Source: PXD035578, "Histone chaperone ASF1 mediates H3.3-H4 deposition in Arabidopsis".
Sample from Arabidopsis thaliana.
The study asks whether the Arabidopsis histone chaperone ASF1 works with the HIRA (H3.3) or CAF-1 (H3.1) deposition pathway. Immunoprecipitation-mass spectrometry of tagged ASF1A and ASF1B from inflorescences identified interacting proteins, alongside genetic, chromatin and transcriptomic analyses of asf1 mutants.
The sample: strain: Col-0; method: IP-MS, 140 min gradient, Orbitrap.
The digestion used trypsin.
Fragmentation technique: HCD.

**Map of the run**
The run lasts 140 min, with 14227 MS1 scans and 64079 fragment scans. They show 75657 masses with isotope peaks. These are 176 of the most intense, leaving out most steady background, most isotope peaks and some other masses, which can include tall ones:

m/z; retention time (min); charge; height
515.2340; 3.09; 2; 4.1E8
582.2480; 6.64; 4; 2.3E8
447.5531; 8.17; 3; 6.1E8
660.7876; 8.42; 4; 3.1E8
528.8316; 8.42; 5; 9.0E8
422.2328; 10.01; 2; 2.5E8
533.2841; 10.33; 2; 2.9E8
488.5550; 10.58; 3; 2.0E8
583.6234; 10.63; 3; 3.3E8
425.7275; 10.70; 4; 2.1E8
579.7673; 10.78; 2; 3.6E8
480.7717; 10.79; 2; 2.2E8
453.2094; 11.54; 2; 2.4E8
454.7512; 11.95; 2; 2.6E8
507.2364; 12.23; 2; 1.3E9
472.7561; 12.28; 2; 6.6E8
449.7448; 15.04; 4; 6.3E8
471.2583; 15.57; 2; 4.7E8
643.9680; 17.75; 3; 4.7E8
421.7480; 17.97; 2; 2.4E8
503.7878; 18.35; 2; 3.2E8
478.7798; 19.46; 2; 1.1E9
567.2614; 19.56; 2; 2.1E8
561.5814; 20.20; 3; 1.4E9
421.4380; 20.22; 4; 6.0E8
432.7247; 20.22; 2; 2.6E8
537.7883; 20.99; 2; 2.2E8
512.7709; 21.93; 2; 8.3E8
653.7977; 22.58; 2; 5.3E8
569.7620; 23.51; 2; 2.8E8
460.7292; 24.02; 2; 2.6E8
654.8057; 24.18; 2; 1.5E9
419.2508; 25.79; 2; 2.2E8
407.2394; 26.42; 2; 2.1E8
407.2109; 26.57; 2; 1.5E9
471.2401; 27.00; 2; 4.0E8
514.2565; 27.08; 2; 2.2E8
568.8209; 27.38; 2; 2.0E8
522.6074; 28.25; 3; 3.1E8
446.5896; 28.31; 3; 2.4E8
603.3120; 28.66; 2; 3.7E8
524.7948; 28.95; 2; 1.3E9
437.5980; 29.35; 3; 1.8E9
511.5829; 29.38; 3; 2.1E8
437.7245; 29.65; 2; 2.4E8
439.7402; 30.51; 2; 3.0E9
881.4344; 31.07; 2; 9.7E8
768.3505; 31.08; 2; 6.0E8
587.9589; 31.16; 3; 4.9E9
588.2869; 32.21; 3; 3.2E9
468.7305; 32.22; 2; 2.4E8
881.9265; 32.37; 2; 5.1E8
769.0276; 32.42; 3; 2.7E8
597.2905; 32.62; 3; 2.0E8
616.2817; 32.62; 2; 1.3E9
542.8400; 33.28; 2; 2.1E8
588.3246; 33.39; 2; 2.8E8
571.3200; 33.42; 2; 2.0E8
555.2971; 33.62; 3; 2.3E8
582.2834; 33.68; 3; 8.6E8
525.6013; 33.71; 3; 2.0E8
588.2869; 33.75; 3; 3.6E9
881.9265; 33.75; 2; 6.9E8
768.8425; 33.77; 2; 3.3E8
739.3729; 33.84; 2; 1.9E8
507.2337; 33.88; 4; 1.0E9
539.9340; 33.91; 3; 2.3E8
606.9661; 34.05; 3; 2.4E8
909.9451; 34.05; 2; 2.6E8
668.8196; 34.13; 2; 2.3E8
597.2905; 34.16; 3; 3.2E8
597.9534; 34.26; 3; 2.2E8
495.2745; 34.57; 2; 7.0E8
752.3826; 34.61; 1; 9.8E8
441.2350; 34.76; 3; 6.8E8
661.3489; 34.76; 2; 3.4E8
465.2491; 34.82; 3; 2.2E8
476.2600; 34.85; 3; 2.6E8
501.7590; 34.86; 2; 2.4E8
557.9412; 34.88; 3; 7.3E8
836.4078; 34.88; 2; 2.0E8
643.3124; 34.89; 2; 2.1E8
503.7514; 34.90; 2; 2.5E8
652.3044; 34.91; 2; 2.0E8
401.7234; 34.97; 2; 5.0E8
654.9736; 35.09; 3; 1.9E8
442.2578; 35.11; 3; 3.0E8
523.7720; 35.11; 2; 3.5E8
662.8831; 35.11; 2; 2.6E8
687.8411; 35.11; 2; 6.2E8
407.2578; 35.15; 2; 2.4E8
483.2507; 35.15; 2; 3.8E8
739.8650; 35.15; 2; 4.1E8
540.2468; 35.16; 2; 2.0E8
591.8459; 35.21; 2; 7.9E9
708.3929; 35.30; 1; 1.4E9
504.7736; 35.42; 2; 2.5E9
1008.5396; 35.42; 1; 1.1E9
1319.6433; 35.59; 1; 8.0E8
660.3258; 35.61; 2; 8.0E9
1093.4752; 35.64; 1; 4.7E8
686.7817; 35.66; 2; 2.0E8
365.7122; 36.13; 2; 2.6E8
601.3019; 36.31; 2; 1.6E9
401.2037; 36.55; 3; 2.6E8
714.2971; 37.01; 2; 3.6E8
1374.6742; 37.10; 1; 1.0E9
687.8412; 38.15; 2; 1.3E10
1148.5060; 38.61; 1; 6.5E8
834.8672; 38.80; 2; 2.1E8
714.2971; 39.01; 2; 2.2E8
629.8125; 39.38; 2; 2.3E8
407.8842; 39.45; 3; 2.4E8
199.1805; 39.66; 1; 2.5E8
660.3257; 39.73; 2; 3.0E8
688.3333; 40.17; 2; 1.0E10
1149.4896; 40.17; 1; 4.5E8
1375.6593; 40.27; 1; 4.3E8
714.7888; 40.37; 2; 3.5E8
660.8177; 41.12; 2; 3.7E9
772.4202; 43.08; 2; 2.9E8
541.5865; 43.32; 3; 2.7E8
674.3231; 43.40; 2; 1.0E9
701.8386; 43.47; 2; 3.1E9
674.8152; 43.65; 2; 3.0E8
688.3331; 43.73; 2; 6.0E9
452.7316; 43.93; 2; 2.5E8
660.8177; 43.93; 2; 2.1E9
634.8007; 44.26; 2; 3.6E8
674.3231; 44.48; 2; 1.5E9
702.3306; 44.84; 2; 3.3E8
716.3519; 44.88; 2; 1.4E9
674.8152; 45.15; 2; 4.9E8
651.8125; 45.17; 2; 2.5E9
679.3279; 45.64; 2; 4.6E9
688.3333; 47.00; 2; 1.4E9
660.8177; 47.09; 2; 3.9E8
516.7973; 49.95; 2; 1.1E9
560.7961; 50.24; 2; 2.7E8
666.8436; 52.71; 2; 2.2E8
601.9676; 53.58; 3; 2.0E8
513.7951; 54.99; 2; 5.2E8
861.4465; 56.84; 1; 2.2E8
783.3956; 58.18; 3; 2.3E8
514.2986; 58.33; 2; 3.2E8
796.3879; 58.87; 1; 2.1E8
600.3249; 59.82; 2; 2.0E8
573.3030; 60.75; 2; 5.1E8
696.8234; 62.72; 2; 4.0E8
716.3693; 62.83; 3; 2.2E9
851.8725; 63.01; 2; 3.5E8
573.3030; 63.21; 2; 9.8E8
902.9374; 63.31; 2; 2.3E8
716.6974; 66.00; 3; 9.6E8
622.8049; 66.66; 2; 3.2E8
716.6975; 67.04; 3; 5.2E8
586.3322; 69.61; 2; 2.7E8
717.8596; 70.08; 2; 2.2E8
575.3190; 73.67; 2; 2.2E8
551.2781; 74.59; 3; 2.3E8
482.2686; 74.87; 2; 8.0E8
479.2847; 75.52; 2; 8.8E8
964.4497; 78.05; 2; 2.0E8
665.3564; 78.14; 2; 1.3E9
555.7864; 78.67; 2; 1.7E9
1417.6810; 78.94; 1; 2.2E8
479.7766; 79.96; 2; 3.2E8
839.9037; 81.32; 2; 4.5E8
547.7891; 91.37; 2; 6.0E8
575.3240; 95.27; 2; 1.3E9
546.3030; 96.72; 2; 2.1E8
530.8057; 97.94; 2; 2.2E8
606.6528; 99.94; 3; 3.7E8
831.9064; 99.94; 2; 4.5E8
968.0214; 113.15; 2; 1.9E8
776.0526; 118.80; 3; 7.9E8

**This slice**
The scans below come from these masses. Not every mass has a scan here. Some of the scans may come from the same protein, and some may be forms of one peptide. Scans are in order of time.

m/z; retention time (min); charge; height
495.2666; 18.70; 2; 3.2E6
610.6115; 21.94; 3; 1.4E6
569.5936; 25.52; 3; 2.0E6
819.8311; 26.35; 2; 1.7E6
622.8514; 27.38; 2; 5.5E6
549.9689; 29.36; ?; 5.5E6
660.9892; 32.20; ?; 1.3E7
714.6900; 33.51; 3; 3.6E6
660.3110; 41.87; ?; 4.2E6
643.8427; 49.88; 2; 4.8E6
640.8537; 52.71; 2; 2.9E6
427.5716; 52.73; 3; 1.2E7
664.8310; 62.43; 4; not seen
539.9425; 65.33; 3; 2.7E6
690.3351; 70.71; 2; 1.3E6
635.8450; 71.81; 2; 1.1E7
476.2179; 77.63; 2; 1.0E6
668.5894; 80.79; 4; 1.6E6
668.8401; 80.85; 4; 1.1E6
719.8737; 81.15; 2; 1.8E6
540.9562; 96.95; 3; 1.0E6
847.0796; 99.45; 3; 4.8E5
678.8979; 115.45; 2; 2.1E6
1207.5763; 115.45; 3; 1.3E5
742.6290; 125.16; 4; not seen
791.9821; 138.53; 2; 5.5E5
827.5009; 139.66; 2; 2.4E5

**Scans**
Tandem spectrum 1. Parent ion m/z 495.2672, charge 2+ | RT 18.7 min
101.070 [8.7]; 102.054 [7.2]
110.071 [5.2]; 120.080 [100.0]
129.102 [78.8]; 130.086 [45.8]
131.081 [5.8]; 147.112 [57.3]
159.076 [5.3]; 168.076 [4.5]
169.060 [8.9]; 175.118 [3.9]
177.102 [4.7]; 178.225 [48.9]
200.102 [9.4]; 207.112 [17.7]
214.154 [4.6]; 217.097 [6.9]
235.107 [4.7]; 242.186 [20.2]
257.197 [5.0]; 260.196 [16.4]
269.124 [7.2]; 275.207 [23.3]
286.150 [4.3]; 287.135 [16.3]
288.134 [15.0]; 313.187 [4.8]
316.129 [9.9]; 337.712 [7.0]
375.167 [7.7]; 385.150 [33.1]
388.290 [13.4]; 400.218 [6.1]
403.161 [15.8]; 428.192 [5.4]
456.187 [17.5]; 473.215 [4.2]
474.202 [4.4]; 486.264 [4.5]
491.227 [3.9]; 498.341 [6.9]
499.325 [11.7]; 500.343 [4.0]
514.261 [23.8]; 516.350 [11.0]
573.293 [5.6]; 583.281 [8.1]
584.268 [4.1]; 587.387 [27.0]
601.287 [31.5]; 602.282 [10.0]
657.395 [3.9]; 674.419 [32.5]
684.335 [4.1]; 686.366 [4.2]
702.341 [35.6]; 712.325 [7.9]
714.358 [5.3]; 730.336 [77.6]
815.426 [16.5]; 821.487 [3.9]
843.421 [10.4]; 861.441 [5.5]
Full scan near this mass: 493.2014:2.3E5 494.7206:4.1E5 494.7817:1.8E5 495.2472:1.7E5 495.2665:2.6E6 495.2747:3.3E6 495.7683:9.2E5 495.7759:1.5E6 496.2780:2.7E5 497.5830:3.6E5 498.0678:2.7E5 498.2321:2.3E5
Assignment: ERLDSELK
Chance of being right: 0.99
Peaks accounted for: 129.102 = y1-H2O, 730.336 = b6, 147.112 = y1, 130.086 = y1-NH3, 702.341 = a6, 601.287 = b5, 514.261 = b4, 242.186 = y2-H2O, 815.426 = a7, 260.196 = y2, 843.421 = b7, 583.281 = b5-H2O, 712.325 = b6-H2O, 269.124 = b2-NH3, 102.054 = a1, 486.264 = precursor-H2O^2, 286.150 = b2, 686.366 = y6-H2O, 584.268 = b5-NH3

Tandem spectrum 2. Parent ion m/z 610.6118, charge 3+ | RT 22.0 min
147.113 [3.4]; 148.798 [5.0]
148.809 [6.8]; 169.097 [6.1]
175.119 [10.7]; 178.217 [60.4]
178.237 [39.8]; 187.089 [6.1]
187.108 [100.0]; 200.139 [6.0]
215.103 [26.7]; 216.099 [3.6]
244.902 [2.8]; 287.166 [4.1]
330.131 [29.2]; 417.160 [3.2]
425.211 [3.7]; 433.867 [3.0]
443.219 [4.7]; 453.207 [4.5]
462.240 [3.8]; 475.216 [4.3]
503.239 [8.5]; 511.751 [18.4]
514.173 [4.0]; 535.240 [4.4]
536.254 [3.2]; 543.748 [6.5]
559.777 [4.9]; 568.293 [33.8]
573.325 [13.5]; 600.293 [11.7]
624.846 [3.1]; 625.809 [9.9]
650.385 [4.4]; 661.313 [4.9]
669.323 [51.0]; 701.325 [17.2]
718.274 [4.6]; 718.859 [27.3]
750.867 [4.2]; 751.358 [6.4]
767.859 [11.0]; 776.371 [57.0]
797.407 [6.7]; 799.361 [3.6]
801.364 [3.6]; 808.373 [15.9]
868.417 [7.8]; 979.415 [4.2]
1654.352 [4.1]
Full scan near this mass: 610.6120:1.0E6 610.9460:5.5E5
Assignment: DVDVSDIHGGM[Oxidation]DQNRR
Chance of being right: 0.99
Peaks accounted for: 187.108 = a2, 776.371 = y14-CH4SO^2, 669.323 = y12-CH4SO^2, 568.293 = y10-CH4SO^2, 330.131 = b3, 718.859 = y13-CH4SO^2, 215.103 = b2, 511.751 = y9-CH4SO^2, 701.325 = y12^2, 808.373 = y14^2, 573.325 = y4, 600.293 = y10^2, 175.119 = y1, 543.748 = y9^2, 443.219 = y8-CH4SO^2, 535.240 = y9-NH3^2, 475.216 = y8^2, 750.867 = y13^2, 287.166 = y4^2, 799.361 = y14-H2O^2

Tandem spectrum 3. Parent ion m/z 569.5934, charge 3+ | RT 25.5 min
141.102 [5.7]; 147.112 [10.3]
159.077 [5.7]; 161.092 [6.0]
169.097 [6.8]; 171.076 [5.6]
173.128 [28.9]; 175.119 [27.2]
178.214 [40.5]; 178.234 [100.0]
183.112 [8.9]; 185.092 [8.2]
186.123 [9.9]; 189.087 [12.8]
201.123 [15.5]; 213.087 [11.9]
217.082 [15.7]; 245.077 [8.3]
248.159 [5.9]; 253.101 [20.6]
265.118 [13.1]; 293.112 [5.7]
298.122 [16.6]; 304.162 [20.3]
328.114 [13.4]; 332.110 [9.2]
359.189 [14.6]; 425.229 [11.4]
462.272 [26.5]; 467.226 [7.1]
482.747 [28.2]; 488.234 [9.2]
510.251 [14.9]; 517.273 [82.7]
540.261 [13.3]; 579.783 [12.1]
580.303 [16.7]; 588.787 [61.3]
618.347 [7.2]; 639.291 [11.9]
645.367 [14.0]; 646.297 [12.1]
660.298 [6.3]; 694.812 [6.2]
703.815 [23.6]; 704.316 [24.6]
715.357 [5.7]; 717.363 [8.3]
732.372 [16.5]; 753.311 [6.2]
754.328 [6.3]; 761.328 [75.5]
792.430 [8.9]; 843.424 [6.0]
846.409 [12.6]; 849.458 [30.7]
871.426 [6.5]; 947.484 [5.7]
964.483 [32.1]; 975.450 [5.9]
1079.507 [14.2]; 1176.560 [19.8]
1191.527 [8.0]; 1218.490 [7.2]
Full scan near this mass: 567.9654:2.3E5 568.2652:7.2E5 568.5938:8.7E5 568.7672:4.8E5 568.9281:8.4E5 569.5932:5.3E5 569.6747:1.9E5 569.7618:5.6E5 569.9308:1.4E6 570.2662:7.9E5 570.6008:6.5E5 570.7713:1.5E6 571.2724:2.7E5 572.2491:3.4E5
Assignment: GKDEEEMRGEIEER
Chance of being right: 0.90
Peaks accounted for: 761.328 = y12^2, 175.119 = y1, 704.316 = y11^2+i, 703.815 = y11^2, 304.162 = y2, 510.251 = y8^2, 639.291 = y10^2, 186.123 = b2, 169.097 = b2-NH3, 871.426 = y7-NH3, 694.812 = y11-H2O^2
Likely interfering peptide: VTSEDPDDGFKPTSGR [z=3] - 201.123 = b2, 517.273 = y5, 645.367 = y6, 849.458 = y8, 964.483 = y9, 1079.507 = y10, 1176.560 = y11

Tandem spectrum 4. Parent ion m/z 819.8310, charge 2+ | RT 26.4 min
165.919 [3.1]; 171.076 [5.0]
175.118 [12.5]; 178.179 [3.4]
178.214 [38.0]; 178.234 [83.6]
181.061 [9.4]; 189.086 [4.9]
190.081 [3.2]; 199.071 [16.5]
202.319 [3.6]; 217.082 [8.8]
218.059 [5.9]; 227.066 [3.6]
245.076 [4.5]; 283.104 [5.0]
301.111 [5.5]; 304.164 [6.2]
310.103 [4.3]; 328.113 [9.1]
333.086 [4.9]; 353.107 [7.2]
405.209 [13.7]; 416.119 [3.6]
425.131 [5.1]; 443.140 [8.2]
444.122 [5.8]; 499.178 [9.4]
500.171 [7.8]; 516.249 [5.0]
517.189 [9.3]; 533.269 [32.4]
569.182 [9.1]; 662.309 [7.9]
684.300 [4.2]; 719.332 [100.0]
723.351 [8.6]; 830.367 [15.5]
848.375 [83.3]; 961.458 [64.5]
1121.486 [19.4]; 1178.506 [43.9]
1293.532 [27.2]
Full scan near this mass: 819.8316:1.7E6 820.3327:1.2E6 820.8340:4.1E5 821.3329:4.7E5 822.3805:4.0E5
Assignment: ESEDGC[Carbamidomethyl]LEGEGATER
Chance of being right: 0.99
Peaks accounted for: 719.332 = y7, 848.375 = y8, 961.458 = y9, 1178.506 = y11, 533.269 = y5, 1293.532 = y12, 1121.486 = y10, 199.071 = b2-H2O, 830.367 = y8-H2O, 405.209 = y3, 175.118 = y1, 328.113 = b3-H2O, 217.082 = b2, 443.140 = b4-H2O, 662.309 = y6, 304.164 = y2, 218.059 = internal GC[Carbamidomethyl], 189.086 = a2, 333.086 = internal DGC[Carbamidomethyl], 245.076 = internal ED, 227.066 = internal ED-H2O

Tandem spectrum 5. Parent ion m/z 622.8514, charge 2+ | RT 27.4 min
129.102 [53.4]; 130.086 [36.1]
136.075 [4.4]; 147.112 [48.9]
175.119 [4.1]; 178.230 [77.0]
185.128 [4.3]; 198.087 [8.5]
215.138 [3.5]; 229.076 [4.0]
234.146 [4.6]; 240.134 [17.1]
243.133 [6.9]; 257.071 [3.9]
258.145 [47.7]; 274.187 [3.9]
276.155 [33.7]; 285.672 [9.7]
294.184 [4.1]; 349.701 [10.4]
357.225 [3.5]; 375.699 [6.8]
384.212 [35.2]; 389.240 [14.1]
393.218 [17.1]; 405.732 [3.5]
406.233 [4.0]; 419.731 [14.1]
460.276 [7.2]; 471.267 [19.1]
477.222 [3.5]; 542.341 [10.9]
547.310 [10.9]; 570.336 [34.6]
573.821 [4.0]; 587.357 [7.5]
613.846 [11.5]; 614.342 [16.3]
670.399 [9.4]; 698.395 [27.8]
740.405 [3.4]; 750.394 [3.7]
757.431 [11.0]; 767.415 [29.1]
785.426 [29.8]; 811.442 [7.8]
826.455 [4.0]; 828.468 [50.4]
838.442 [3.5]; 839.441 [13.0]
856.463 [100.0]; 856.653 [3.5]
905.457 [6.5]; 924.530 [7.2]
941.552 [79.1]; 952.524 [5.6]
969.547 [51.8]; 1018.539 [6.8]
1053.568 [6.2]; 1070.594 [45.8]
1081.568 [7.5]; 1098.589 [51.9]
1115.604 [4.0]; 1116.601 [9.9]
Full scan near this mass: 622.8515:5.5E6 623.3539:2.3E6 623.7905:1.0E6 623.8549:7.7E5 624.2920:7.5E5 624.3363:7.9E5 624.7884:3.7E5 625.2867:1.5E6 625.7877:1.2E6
Assignment: RLSNVQSALEK
Chance of being right: 0.99
Peaks accounted for: 856.463 = b8, 941.552 = a9, 129.102 = y1-H2O, 1098.589 = b10, 969.547 = b9, 828.468 = a8, 147.112 = y1, 258.145 = y2-H2O, 1070.594 = y10-H2O, 130.086 = y1-NH3, 384.212 = b7-H2O^2, 570.336 = b5, 276.155 = y2, 785.426 = b7, 767.415 = b7-H2O, 698.395 = b6, 471.267 = b4, 393.218 = b7^2, 614.342 = precursor-NH3^2, 389.240 = y3, 419.731 = b8-H2O^2, 839.441 = b8-NH3, 613.846 = precursor-H2O^2, 757.431 = a7, 547.310 = y5, 542.341 = a5, 349.701 = b6^2, 285.672 = b5^2, 670.399 = a6, 1081.568 = b10-NH3, 460.276 = y4, 243.133 = internal LE, 952.524 = b9-NH3, 185.128 = internal AL, 215.138 = internal LE-CO, 357.225 = b3

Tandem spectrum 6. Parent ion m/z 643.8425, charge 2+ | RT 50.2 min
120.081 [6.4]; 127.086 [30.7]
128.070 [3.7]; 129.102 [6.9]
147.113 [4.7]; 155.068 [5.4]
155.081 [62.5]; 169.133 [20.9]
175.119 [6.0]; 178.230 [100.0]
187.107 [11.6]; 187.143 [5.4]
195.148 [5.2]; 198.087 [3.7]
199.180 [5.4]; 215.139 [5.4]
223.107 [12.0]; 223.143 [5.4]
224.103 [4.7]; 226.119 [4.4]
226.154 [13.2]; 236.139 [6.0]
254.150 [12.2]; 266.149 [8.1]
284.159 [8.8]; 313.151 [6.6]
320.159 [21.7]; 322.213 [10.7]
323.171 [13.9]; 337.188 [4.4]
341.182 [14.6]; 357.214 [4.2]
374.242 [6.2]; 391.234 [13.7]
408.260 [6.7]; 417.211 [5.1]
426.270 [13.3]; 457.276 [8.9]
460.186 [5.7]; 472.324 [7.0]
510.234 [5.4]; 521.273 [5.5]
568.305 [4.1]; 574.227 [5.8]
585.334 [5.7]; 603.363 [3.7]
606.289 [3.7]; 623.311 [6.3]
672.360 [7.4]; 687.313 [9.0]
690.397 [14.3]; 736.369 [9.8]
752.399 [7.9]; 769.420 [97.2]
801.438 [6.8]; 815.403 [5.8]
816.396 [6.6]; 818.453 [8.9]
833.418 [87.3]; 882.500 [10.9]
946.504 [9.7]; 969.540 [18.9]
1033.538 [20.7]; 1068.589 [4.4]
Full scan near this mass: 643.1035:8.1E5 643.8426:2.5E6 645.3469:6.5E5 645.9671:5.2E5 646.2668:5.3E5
Assignment: GPVSLPSQM[Oxidation]NLK
Chance of being right: 0.99
Peaks accounted for: 769.420 = y7-CH4SO, 833.418 = y7, 155.081 = b2, 127.086 = a2, 1033.538 = y9, 969.540 = y9-CH4SO, 341.182 = b4, 323.171 = b4-H2O, 226.154 = a3, 254.150 = b3, 882.500 = y8-CH4SO, 736.369 = y6, 946.504 = y8, 687.313 = internal PSQM[Oxidation]NL, 457.276 = y4-CH4SO, 284.159 = internal PVS, 266.149 = internal PVS-H2O, 129.102 = y1-H2O, 816.396 = y7-NH3, 313.151 = internal PSQ, 374.242 = y3, 236.139 = b3-H2O, 574.227 = internal PSQM[Oxidation]N, 815.403 = y7-H2O, 585.334 = y5-CH4SO, 460.186 = internal PSQM[Oxidation], 521.273 = y4, 417.211 = y7^2, 147.113 = y1, 357.214 = y3-NH3

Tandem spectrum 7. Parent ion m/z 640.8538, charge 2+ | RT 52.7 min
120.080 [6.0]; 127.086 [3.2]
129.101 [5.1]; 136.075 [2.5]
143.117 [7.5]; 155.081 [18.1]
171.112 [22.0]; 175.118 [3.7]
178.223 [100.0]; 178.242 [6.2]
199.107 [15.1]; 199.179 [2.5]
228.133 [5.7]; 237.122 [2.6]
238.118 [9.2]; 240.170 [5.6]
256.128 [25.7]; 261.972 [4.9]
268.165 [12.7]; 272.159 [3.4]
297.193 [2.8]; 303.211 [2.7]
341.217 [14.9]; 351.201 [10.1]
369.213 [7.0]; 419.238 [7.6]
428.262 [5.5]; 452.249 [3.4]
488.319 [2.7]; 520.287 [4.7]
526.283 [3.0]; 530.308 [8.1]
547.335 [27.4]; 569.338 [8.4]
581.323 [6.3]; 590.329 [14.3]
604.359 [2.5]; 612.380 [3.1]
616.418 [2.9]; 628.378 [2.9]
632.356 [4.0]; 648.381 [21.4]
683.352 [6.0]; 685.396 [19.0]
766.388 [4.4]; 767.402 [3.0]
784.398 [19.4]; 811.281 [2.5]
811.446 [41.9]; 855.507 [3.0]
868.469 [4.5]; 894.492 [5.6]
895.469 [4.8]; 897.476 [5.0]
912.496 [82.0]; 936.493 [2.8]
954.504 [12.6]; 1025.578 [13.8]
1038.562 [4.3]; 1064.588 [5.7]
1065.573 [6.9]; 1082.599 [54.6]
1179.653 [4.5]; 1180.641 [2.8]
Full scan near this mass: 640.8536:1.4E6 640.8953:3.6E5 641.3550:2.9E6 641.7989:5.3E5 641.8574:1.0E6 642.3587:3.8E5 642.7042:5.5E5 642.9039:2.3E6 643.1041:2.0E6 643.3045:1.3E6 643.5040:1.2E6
Assignment: TPGLTYTPFRK
Chance of being right: 0.99
Peaks accounted for: 912.496 = y7, 1082.599 = y9, 811.446 = y6, 547.335 = y4, 256.128 = b3, 171.112 = a2, 648.381 = y5, 155.081 = internal PG, 199.107 = b2, 341.217 = a4, 590.329 = y10^2, 1025.578 = y8, 268.165 = internal PGL, 351.201 = b4-H2O, 238.118 = b3-H2O, 530.308 = y4-NH3, 369.213 = b4, 1065.573 = y9-NH3, 581.323 = y10-H2O^2, 120.080 = imm(F), 228.133 = a3, 1064.588 = y9-H2O, 129.101 = y1-H2O, 895.469 = y7-NH3, 1179.653 = y10, 272.159 = internal GLT, 452.249 = b5-H2O, 127.086 = internal PG-CO, 303.211 = y2, 136.075 = imm(Y)

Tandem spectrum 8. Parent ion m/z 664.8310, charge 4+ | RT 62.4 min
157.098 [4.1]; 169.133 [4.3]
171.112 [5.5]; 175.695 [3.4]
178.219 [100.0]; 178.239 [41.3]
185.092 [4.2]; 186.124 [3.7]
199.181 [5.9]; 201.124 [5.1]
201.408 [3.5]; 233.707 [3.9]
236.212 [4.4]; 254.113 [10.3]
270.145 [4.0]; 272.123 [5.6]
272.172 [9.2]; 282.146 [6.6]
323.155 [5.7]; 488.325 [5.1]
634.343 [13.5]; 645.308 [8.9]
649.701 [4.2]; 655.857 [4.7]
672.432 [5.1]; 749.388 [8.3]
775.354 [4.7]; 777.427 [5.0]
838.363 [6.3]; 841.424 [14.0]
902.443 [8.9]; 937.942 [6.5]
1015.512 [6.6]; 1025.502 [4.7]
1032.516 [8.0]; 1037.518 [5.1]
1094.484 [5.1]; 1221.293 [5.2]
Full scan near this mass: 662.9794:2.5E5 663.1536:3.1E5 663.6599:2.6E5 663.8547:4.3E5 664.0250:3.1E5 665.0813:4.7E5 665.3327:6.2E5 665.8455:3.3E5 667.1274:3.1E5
Assignment: SPSLPTTVSSSDPHLTHAPVPM[Oxidation]EPR
Chance of being right: 0.90
Peaks accounted for: 841.424 = y7, 254.113 = b3-H2O, 272.172 = y2, 645.308 = y5, 749.388 = y13^2, 323.155 = y5^2, 272.123 = b3, 777.427 = y7-CH4SO, 185.092 = b2, 157.098 = a2

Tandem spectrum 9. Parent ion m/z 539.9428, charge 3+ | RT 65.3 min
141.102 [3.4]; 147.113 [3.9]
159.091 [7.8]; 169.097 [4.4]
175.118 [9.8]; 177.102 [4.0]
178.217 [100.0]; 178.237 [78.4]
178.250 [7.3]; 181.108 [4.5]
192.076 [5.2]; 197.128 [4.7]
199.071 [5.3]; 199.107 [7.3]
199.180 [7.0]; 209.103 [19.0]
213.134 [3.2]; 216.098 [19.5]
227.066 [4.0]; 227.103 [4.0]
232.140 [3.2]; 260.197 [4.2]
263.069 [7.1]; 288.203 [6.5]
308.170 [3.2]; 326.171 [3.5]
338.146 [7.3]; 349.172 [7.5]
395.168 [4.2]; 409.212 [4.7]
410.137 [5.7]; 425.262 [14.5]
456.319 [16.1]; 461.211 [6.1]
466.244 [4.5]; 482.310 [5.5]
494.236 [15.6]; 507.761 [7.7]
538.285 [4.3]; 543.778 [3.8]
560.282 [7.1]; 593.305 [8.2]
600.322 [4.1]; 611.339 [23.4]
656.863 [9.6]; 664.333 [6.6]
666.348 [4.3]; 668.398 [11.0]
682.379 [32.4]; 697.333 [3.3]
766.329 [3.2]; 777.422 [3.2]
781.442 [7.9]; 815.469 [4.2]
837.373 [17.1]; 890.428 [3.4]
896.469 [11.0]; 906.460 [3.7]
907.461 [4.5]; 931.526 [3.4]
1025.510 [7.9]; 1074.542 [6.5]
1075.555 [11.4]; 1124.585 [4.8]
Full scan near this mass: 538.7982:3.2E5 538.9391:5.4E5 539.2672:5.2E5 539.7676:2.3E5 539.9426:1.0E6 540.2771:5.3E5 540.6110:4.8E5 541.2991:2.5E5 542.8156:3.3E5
Assignment: AHEGVVEDVAWHLR
Chance of being right: 0.99
Peaks accounted for: 682.379 = y5, 611.339 = y4, 209.103 = b2, 837.373 = b8, 494.236 = b5, 425.262 = y3, 896.469 = y7, 175.118 = y1, 593.305 = b6, 781.442 = y6, 1025.510 = y8, 159.091 = imm(W), 338.146 = b3, 288.203 = y2, 1124.585 = y9, 181.108 = a2, 395.168 = b4, 213.134 = y3^2

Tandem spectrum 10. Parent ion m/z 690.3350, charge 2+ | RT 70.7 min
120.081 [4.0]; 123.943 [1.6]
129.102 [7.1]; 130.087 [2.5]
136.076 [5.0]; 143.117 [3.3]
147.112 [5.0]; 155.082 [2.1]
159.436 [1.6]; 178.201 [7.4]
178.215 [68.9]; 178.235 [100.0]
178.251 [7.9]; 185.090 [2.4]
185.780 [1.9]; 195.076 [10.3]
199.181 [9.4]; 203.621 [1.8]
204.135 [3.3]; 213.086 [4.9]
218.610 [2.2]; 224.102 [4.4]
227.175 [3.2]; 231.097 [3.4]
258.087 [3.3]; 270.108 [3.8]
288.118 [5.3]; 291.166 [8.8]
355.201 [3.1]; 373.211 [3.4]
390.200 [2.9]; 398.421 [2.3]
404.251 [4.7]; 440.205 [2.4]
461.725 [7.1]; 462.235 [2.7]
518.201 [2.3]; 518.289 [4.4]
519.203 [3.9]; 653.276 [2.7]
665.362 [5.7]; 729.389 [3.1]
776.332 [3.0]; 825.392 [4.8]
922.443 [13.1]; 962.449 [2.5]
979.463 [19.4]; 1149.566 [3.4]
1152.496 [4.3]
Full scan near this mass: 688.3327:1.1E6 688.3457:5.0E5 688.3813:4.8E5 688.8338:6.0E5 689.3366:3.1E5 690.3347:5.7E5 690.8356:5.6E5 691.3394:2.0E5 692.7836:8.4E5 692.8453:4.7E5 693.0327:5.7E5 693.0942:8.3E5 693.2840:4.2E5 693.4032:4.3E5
Assignment: ETGLGPC[Carbamidomethyl]FNISGK
Chance of being right: 0.99
Peaks accounted for: 979.463 = y9, 922.443 = y8, 291.166 = y3, 461.725 = y8^2, 129.102 = y1-H2O, 665.362 = y6, 288.118 = b3, 147.112 = y1, 213.086 = b2-H2O, 825.392 = y7, 404.251 = y4, 518.289 = y5, 120.081 = imm(F), 519.203 = internal PC[Carbamidomethyl]FN, 270.108 = b3-H2O, 1149.566 = y11, 231.097 = b2, 204.135 = y2, 462.235 = internal FNIS, 130.087 = y1-NH3

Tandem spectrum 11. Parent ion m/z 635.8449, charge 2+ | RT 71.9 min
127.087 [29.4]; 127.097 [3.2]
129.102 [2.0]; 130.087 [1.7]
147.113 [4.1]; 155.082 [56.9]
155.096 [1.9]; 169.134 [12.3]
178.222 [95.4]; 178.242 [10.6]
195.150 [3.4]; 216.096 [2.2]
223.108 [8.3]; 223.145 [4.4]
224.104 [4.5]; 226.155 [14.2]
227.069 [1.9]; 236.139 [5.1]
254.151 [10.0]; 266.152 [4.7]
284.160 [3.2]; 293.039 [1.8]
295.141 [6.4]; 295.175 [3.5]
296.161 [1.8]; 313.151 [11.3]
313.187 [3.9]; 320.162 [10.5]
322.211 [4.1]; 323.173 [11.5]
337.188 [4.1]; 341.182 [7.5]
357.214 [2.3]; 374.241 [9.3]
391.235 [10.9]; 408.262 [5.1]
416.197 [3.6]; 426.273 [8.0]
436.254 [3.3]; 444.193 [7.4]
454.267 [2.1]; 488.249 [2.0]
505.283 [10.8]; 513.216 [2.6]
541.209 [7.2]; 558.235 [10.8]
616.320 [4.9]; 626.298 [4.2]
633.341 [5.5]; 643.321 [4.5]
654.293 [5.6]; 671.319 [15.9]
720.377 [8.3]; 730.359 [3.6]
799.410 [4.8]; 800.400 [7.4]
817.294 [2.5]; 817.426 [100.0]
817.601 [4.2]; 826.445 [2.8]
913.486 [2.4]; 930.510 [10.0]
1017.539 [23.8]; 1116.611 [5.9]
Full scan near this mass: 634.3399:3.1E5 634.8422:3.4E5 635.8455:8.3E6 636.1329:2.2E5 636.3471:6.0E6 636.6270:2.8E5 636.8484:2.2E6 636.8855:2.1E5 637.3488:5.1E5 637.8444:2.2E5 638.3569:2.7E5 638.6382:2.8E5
Relative to scan 6, the neutral mass is about 16.00 Da lighter. The peaks in common include that scan's b2, b3, b4, y1 and y3. Moved by the same mass: that scan's y4 to 505.283, y6 to 720.377, y7 to 817.426, y8 to 930.510, y9 to 1017.539.
Assignment: GPVSLPSQMNLK
Chance of being right: 0.99
Peaks accounted for: 817.426 = y7, 155.082 = b2, 127.087 = a2, 1017.539 = y9, 671.319 = internal PSQMNL, 226.155 = a3, 323.173 = b4-H2O, 313.151 = internal PSQ, 505.283 = y4, 558.235 = internal PSQMN, 254.151 = b3, 930.510 = y8, 374.241 = y3, 720.377 = y6, 426.273 = a5, 341.182 = b4, 444.193 = internal PSQM, 800.400 = y7-NH3, 295.141 = internal PSQ-H2O, 1116.611 = y10, 633.341 = y5, 236.139 = b3-H2O, 616.320 = y5-NH3, 799.410 = y7-H2O, 266.152 = internal PVS-H2O, 147.113 = y1, 313.187 = a4, 436.254 = b5-H2O, 284.160 = internal PVS, 913.486 = y8-NH3, 357.214 = y3-NH3, 454.267 = b5, 129.102 = y1-H2O, 130.087 = y1-NH3

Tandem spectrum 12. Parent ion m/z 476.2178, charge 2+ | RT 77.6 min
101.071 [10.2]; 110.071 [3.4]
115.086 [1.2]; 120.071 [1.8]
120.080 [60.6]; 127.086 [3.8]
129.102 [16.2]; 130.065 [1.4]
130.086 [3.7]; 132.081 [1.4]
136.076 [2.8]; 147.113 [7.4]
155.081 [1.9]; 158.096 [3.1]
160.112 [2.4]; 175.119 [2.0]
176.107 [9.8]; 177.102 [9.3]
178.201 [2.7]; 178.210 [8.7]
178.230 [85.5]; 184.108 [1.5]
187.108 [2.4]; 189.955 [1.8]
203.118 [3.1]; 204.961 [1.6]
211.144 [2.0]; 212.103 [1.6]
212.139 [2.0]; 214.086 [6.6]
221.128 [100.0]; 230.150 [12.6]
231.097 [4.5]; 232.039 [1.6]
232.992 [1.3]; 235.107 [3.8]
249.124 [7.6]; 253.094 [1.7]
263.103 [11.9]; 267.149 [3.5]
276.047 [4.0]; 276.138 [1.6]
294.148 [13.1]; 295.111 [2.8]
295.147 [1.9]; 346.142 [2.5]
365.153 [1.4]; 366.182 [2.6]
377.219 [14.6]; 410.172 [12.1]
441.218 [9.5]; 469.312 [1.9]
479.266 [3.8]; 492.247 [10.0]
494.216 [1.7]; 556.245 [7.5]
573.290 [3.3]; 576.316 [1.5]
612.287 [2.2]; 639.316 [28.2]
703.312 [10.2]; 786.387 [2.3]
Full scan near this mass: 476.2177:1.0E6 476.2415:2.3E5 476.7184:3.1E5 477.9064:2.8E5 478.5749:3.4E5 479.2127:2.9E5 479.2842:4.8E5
Assignment: TFFDFM[Oxidation]K
Chance of being right: 0.99
Peaks accounted for: 221.128 = a2, 120.080 = imm(F), 639.316 = y5-CH4SO, 129.102 = y1-H2O, 377.219 = y3-CH4SO, 294.148 = y2, 230.150 = y2-CH4SO, 410.172 = internal FFD, 703.312 = y5, 492.247 = y4-CH4SO, 441.218 = y3, 249.124 = b2, 556.245 = y4, 147.113 = y1, 130.086 = y1-NH3, 786.387 = y6-CH4SO, 276.138 = y2-H2O

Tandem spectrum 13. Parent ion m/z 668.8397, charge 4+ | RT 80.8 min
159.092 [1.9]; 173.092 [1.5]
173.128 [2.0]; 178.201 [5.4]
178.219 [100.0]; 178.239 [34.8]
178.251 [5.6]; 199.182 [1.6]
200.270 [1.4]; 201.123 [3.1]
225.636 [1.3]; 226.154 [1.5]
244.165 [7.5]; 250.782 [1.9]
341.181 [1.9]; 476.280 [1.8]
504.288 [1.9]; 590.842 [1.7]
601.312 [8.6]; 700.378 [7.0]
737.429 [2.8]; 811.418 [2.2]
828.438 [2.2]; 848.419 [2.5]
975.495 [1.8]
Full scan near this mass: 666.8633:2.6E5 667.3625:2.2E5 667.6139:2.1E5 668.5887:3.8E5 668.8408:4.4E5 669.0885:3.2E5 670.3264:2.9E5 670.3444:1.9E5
Assignment: LSTALHTFDSHKEEVFQVGWNPK picked at isotope +2
Chance of being right: 0.90
Peaks accounted for: 601.312 = y5, 244.165 = y2, 700.378 = y6, 201.123 = b2, 848.419 = b15^2, 811.418 = y7-NH3, 828.438 = y7, 173.128 = a2, 341.181 = y3-NH3, 159.092 = imm(W), 975.495 = y8, 226.154 = y2-H2O

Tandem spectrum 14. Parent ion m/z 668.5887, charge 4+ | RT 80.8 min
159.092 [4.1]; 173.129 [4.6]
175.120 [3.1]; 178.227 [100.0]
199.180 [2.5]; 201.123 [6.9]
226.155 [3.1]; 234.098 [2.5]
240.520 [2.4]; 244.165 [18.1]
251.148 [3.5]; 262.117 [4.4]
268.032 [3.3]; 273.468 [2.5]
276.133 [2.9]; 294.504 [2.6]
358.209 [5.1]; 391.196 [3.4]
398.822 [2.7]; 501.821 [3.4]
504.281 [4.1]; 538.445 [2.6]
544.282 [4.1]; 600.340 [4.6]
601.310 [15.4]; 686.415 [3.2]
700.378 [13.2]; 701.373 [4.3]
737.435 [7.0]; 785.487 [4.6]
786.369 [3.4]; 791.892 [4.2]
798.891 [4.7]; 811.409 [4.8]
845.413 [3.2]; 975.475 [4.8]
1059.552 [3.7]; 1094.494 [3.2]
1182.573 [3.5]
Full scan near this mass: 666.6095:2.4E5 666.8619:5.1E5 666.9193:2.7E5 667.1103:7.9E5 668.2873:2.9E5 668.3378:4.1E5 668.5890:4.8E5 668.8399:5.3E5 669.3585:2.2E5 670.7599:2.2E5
Assignment: LSTALHTFDSHKEEVFQVGWNPK picked at isotope +1
Chance of being right: 0.90
Peaks accounted for: 244.165 = y2, 601.310 = y5, 700.378 = y6, 201.123 = b2, 358.209 = y3, 811.409 = y7-NH3, 798.891 = b14^2, 173.129 = a2, 159.092 = imm(W), 226.155 = y2-H2O

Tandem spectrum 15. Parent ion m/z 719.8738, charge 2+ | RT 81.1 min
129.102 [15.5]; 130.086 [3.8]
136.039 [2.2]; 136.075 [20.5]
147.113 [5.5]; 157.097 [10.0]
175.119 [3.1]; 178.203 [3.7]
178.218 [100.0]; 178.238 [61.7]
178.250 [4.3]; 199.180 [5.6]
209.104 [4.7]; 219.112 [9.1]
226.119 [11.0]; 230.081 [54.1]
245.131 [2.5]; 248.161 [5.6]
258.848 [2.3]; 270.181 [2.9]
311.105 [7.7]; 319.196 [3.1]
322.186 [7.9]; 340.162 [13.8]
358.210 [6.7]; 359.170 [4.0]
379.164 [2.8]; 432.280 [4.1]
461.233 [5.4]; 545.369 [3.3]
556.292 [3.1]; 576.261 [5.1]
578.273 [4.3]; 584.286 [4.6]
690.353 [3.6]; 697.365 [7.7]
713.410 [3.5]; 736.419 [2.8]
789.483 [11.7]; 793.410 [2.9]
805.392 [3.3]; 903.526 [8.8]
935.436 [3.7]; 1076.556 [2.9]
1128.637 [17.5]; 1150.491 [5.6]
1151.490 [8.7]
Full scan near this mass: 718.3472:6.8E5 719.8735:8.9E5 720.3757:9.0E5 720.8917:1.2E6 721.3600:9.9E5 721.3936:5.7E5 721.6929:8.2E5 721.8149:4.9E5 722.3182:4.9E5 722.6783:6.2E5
Assignment: YM[Oxidation]PQNPFIIATK
Chance of being right: 0.99
Peaks accounted for: 136.075 = imm(Y), 1128.637 = y10, 129.102 = y1-H2O, 789.483 = y7, 903.526 = y8, 311.105 = b2, 248.161 = y2, 147.113 = y1, 432.280 = y4, 130.086 = y1-NH3, 545.369 = y5, 319.196 = y3

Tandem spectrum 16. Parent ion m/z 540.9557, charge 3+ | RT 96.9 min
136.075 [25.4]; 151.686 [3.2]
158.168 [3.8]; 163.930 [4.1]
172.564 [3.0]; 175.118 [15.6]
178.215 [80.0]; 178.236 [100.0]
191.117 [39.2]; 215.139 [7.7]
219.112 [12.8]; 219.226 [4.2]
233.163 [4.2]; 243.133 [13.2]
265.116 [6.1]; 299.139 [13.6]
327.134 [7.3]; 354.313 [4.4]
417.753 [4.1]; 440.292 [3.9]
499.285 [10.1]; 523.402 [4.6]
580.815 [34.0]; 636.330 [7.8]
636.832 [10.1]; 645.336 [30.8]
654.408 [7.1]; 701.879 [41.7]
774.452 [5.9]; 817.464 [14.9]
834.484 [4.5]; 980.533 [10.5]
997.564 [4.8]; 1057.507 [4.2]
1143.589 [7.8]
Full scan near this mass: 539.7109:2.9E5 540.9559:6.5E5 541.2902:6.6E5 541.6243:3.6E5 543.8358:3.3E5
Assignment: AFLEYYYLNLRR
Chance of being right: 0.99
Peaks accounted for: 701.879 = y10^2, 191.117 = a2, 580.815 = y8^2, 645.336 = y9^2, 136.075 = imm(Y), 175.118 = y1, 817.464 = y6-NH3, 299.139 = internal YY-CO, 243.133 = internal LE, 219.112 = b2, 980.533 = y7-NH3, 636.832 = y9-NH3^2, 499.285 = y7^2, 636.330 = y9-H2O^2, 1143.589 = y8-NH3, 215.139 = internal LE-CO, 327.134 = internal YY, 654.408 = y5-NH3, 997.564 = y7, 834.484 = y6, 417.753 = y6^2

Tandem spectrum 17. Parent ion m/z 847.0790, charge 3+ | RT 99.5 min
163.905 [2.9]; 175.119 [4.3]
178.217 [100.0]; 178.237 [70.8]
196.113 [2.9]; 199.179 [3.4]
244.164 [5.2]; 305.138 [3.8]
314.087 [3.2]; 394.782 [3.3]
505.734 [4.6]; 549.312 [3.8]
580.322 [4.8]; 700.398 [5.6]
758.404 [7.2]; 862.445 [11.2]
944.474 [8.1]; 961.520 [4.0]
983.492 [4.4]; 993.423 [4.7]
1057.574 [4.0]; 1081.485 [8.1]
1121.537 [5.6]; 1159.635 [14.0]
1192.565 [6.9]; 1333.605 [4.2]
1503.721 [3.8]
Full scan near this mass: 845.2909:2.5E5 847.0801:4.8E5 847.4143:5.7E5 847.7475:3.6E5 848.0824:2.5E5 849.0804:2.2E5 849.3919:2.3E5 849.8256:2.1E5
Assignment: QGHLLSGSDDAQIC[Carbamidomethyl]LWDINATPK
Chance of being right: 0.90
Peaks accounted for: 944.474 = y8, 1081.485 = b11, 758.404 = y7, 244.164 = y2, 993.423 = b10-NH3, 505.734 = b10^2, 1057.574 = y9, 305.138 = b3-H2O, 549.312 = b5

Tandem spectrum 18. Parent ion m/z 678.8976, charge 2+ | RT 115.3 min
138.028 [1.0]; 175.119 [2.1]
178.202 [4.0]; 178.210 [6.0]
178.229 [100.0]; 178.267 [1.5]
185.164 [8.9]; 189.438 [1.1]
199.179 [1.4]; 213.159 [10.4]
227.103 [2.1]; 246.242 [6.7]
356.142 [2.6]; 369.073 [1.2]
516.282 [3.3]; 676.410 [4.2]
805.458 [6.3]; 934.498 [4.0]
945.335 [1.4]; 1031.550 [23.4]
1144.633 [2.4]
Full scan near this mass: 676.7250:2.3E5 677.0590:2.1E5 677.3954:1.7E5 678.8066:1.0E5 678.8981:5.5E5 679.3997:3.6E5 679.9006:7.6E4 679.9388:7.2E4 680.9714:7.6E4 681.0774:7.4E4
Assignment: VLIPEELQFIR
Chance of being right: 0.99
Peaks accounted for: 1031.550 = y8, 213.159 = b2, 185.164 = a2, 805.458 = y6, 676.410 = y5, 934.498 = y7, 516.282 = y8^2, 356.142 = internal PEE, 1144.633 = y9, 175.119 = y1

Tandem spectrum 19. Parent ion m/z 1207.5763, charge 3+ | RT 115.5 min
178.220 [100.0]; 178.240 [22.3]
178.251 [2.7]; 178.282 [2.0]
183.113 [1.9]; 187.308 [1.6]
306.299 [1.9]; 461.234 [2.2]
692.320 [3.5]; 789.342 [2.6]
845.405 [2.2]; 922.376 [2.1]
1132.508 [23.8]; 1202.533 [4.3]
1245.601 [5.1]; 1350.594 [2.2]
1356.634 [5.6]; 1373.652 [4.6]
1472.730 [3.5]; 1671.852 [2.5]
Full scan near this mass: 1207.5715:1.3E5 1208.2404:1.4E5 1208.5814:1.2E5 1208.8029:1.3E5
Assignment: M[Oxidation]ILGTHTSESEPNYLM[Oxidation]LAQVQLPLDDTESEAR
Chance of being right: 0.90
Peaks accounted for: 1132.508 = y10, 1356.634 = y12-NH3, 1245.601 = y11, 1373.652 = y12, 1202.533 = b11, 692.320 = y6, 1472.730 = y13, 789.342 = y7-H2O, 845.405 = b15^2, 922.376 = y8

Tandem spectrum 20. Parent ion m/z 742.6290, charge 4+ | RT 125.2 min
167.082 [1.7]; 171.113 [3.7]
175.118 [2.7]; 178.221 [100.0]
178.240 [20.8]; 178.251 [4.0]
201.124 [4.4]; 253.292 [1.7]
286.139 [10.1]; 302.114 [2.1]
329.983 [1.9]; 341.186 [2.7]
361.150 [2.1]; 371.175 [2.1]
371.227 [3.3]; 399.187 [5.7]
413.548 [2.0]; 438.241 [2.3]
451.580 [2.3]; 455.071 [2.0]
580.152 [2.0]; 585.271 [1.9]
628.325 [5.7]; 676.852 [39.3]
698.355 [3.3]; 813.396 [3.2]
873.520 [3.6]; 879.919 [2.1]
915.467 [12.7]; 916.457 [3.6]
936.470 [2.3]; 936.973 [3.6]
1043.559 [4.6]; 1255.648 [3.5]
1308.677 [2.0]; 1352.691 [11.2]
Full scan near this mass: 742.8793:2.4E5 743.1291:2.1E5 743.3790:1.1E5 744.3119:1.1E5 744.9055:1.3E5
Assignment: GLDIPSVDWIIQYDPPDKPTEYIHR
Chance of being right: 0.90
Peaks accounted for: 676.852 = y11^2, 915.467 = y7, 1352.691 = y11, 286.139 = b3, 628.325 = y10^2, 399.187 = internal PSVD, 1043.559 = y8, 171.113 = b2, 936.973 = y15^2+i, 1255.648 = y10, 698.355 = internal PSVDWI, 175.118 = y1, 936.470 = y15^2, 879.919 = y14^2

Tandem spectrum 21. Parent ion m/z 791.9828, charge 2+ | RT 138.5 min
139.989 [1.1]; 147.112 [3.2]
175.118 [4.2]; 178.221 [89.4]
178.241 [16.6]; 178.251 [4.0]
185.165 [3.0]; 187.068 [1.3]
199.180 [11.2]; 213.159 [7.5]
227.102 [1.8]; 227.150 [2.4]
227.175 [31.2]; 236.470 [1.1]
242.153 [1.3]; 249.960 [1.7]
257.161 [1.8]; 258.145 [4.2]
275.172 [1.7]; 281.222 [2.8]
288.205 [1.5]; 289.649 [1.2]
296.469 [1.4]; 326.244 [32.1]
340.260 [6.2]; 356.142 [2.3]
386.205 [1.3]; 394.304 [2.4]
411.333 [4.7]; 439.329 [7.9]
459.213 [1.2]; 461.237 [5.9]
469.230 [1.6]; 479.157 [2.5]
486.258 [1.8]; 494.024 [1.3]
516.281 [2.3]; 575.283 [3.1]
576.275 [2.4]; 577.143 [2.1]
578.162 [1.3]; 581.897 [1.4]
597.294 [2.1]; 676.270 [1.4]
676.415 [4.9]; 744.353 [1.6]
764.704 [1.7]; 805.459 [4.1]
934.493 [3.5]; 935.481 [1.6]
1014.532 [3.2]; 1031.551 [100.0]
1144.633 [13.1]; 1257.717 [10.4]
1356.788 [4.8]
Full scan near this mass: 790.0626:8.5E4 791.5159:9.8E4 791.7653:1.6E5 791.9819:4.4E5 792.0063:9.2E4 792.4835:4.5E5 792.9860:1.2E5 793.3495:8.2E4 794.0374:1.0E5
Relative to scan 18, the neutral mass is about 226.17 Da heavier. The peaks in common include that scan's y1, y5, y6, y7, y8, y8^2 and y9. Moved by the same mass: that scan's b2 to 439.329 (b4 here).
Assignment: LLVLIPEELQFIR
Chance of being right: 0.99
Peaks accounted for: 1031.551 = y8, 326.244 = b3, 227.175 = b2, 1144.633 = y9, 199.180 = a2, 1257.717 = y10, 439.329 = b4, 213.159 = internal LV, 676.415 = y5, 1356.788 = y11, 411.333 = a4, 175.118 = y1, 805.459 = y6, 934.493 = y7, 1014.532 = y8-NH3, 185.165 = internal LV-CO, 516.281 = y8^2, 356.142 = internal PEE, 227.102 = internal PE, 469.230 = internal IPEE, 744.353 = internal PEELQF, 288.205 = y2

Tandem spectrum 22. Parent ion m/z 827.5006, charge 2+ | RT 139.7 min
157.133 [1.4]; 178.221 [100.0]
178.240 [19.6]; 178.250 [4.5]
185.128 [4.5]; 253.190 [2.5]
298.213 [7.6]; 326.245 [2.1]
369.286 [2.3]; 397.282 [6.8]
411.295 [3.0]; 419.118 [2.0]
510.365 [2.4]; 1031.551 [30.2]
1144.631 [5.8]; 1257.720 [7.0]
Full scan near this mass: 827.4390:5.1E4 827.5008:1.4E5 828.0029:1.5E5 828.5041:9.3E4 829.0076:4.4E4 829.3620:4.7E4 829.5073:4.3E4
Compared with scan 21, the neutral mass is about 71.04 Da heavier. Shared peaks include that scan's y8, y9 and y10. Shifted by that mass: scan 21's b2 to 298.213 (b3 here), b3 to 397.282 (b4 here), b4 to 510.365 (b5 here).
Assignment: ALLVLIPEELQFIR
Chance of being right: 0.90
Peaks accounted for: 1031.551 = y8, 298.213 = b3, 1257.720 = y10, 397.282 = b4, 1144.631 = y9, 185.128 = b2, 510.365 = b5, 369.286 = a4, 326.245 = internal LLV, 157.133 = a2

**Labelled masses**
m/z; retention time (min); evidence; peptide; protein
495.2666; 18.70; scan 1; ERLDSELK; RPS9B
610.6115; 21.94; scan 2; DVDVSDIHGGM[Oxidation]DQNRR; RH51
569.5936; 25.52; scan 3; GKDEEEMRGEIEER; MSI1
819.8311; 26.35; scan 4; ESEDGC[Carbamidomethyl]LEGEGATER; hypothetical protein (A0A7G2F6T4)
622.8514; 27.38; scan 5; RLSNVQSALEK; RH51
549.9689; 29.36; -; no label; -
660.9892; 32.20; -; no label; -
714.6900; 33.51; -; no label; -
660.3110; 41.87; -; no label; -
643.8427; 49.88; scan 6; GPVSLPSQM[Oxidation]NLK; Peptidase A1 domain-containing protein (A0A178VK55)
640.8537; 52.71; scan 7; TPGLTYTPFRK; Peptidase A1 domain-containing protein (A0A178VK55)
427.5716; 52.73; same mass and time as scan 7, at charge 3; TPGLTYTPFRK; Peptidase A1 domain-containing protein (A0A178VK55)
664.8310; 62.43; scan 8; SPSLPTTVSSSDPHLTHAPVPM[Oxidation]EPR; hypothetical protein (A0A7G2F6T4)
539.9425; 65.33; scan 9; AHEGVVEDVAWHLR; MSI1
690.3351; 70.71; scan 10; ETGLGPC[Carbamidomethyl]FNISGK; Peptidase A1 domain-containing protein (A0A178VK55)
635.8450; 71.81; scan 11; GPVSLPSQMNLK; Peptidase A1 domain-containing protein (A0A178VK55)
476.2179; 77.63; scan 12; TFFDFM[Oxidation]K; RH51
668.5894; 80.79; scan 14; LSTALHTFDSHKEEVFQVGWNPK picked at isotope +1; MSI1
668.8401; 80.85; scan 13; LSTALHTFDSHKEEVFQVGWNPK picked at isotope +2; MSI1
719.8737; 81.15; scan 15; YM[Oxidation]PQNPFIIATK; MSI1
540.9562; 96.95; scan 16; AFLEYYYLNLRR; Peptidase A1 domain-containing protein (A0A178VK55)
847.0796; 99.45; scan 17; QGHLLSGSDDAQIC[Carbamidomethyl]LWDINATPK; MSI1
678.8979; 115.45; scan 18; VLIPEELQFIR; RH51
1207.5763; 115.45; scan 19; M[Oxidation]ILGTHTSESEPNYLM[Oxidation]LAQVQLPLDDTESEAR; MSI1
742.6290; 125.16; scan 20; GLDIPSVDWIIQYDPPDKPTEYIHR; RH51
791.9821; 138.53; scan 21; LLVLIPEELQFIR; RH51
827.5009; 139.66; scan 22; ALLVLIPEELQFIR; RH51

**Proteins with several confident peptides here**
- Scans 2, 5, 12, 18, 20, 21 and 22: 7 peptides of DEAD-box ATP-dependent RNA helicase 51 (RH51, Q9LIH9). These scans cover residues 358-373, 376-382, 397-421, 435-448 and 466-476 of its 568 residues.
- Scans 3, 9, 13, 14, 15, 17 and 19: 6 peptides of Histone-binding protein MSI1 (MSI1, O22467). These scans cover residues 2-15, 66-97, 133-144, 191-213, 225-238 and 306-328 of its 424 residues.
- Scans 4 and 8: 2 peptides of hypothetical protein (AT9943_LOCUS18664, A0A7G2F6T4). These scans cover residues 127-151 and 503-517 of its 966 residues.
- Scans 6, 7, 10, 11 and 16: 4 peptides of Peptidase A1 domain-containing protein (AXX17_At3g46910, A0A178VK55). These scans cover residues 235-246, 280-290, 298-309 and 373-385 of its 470 residues.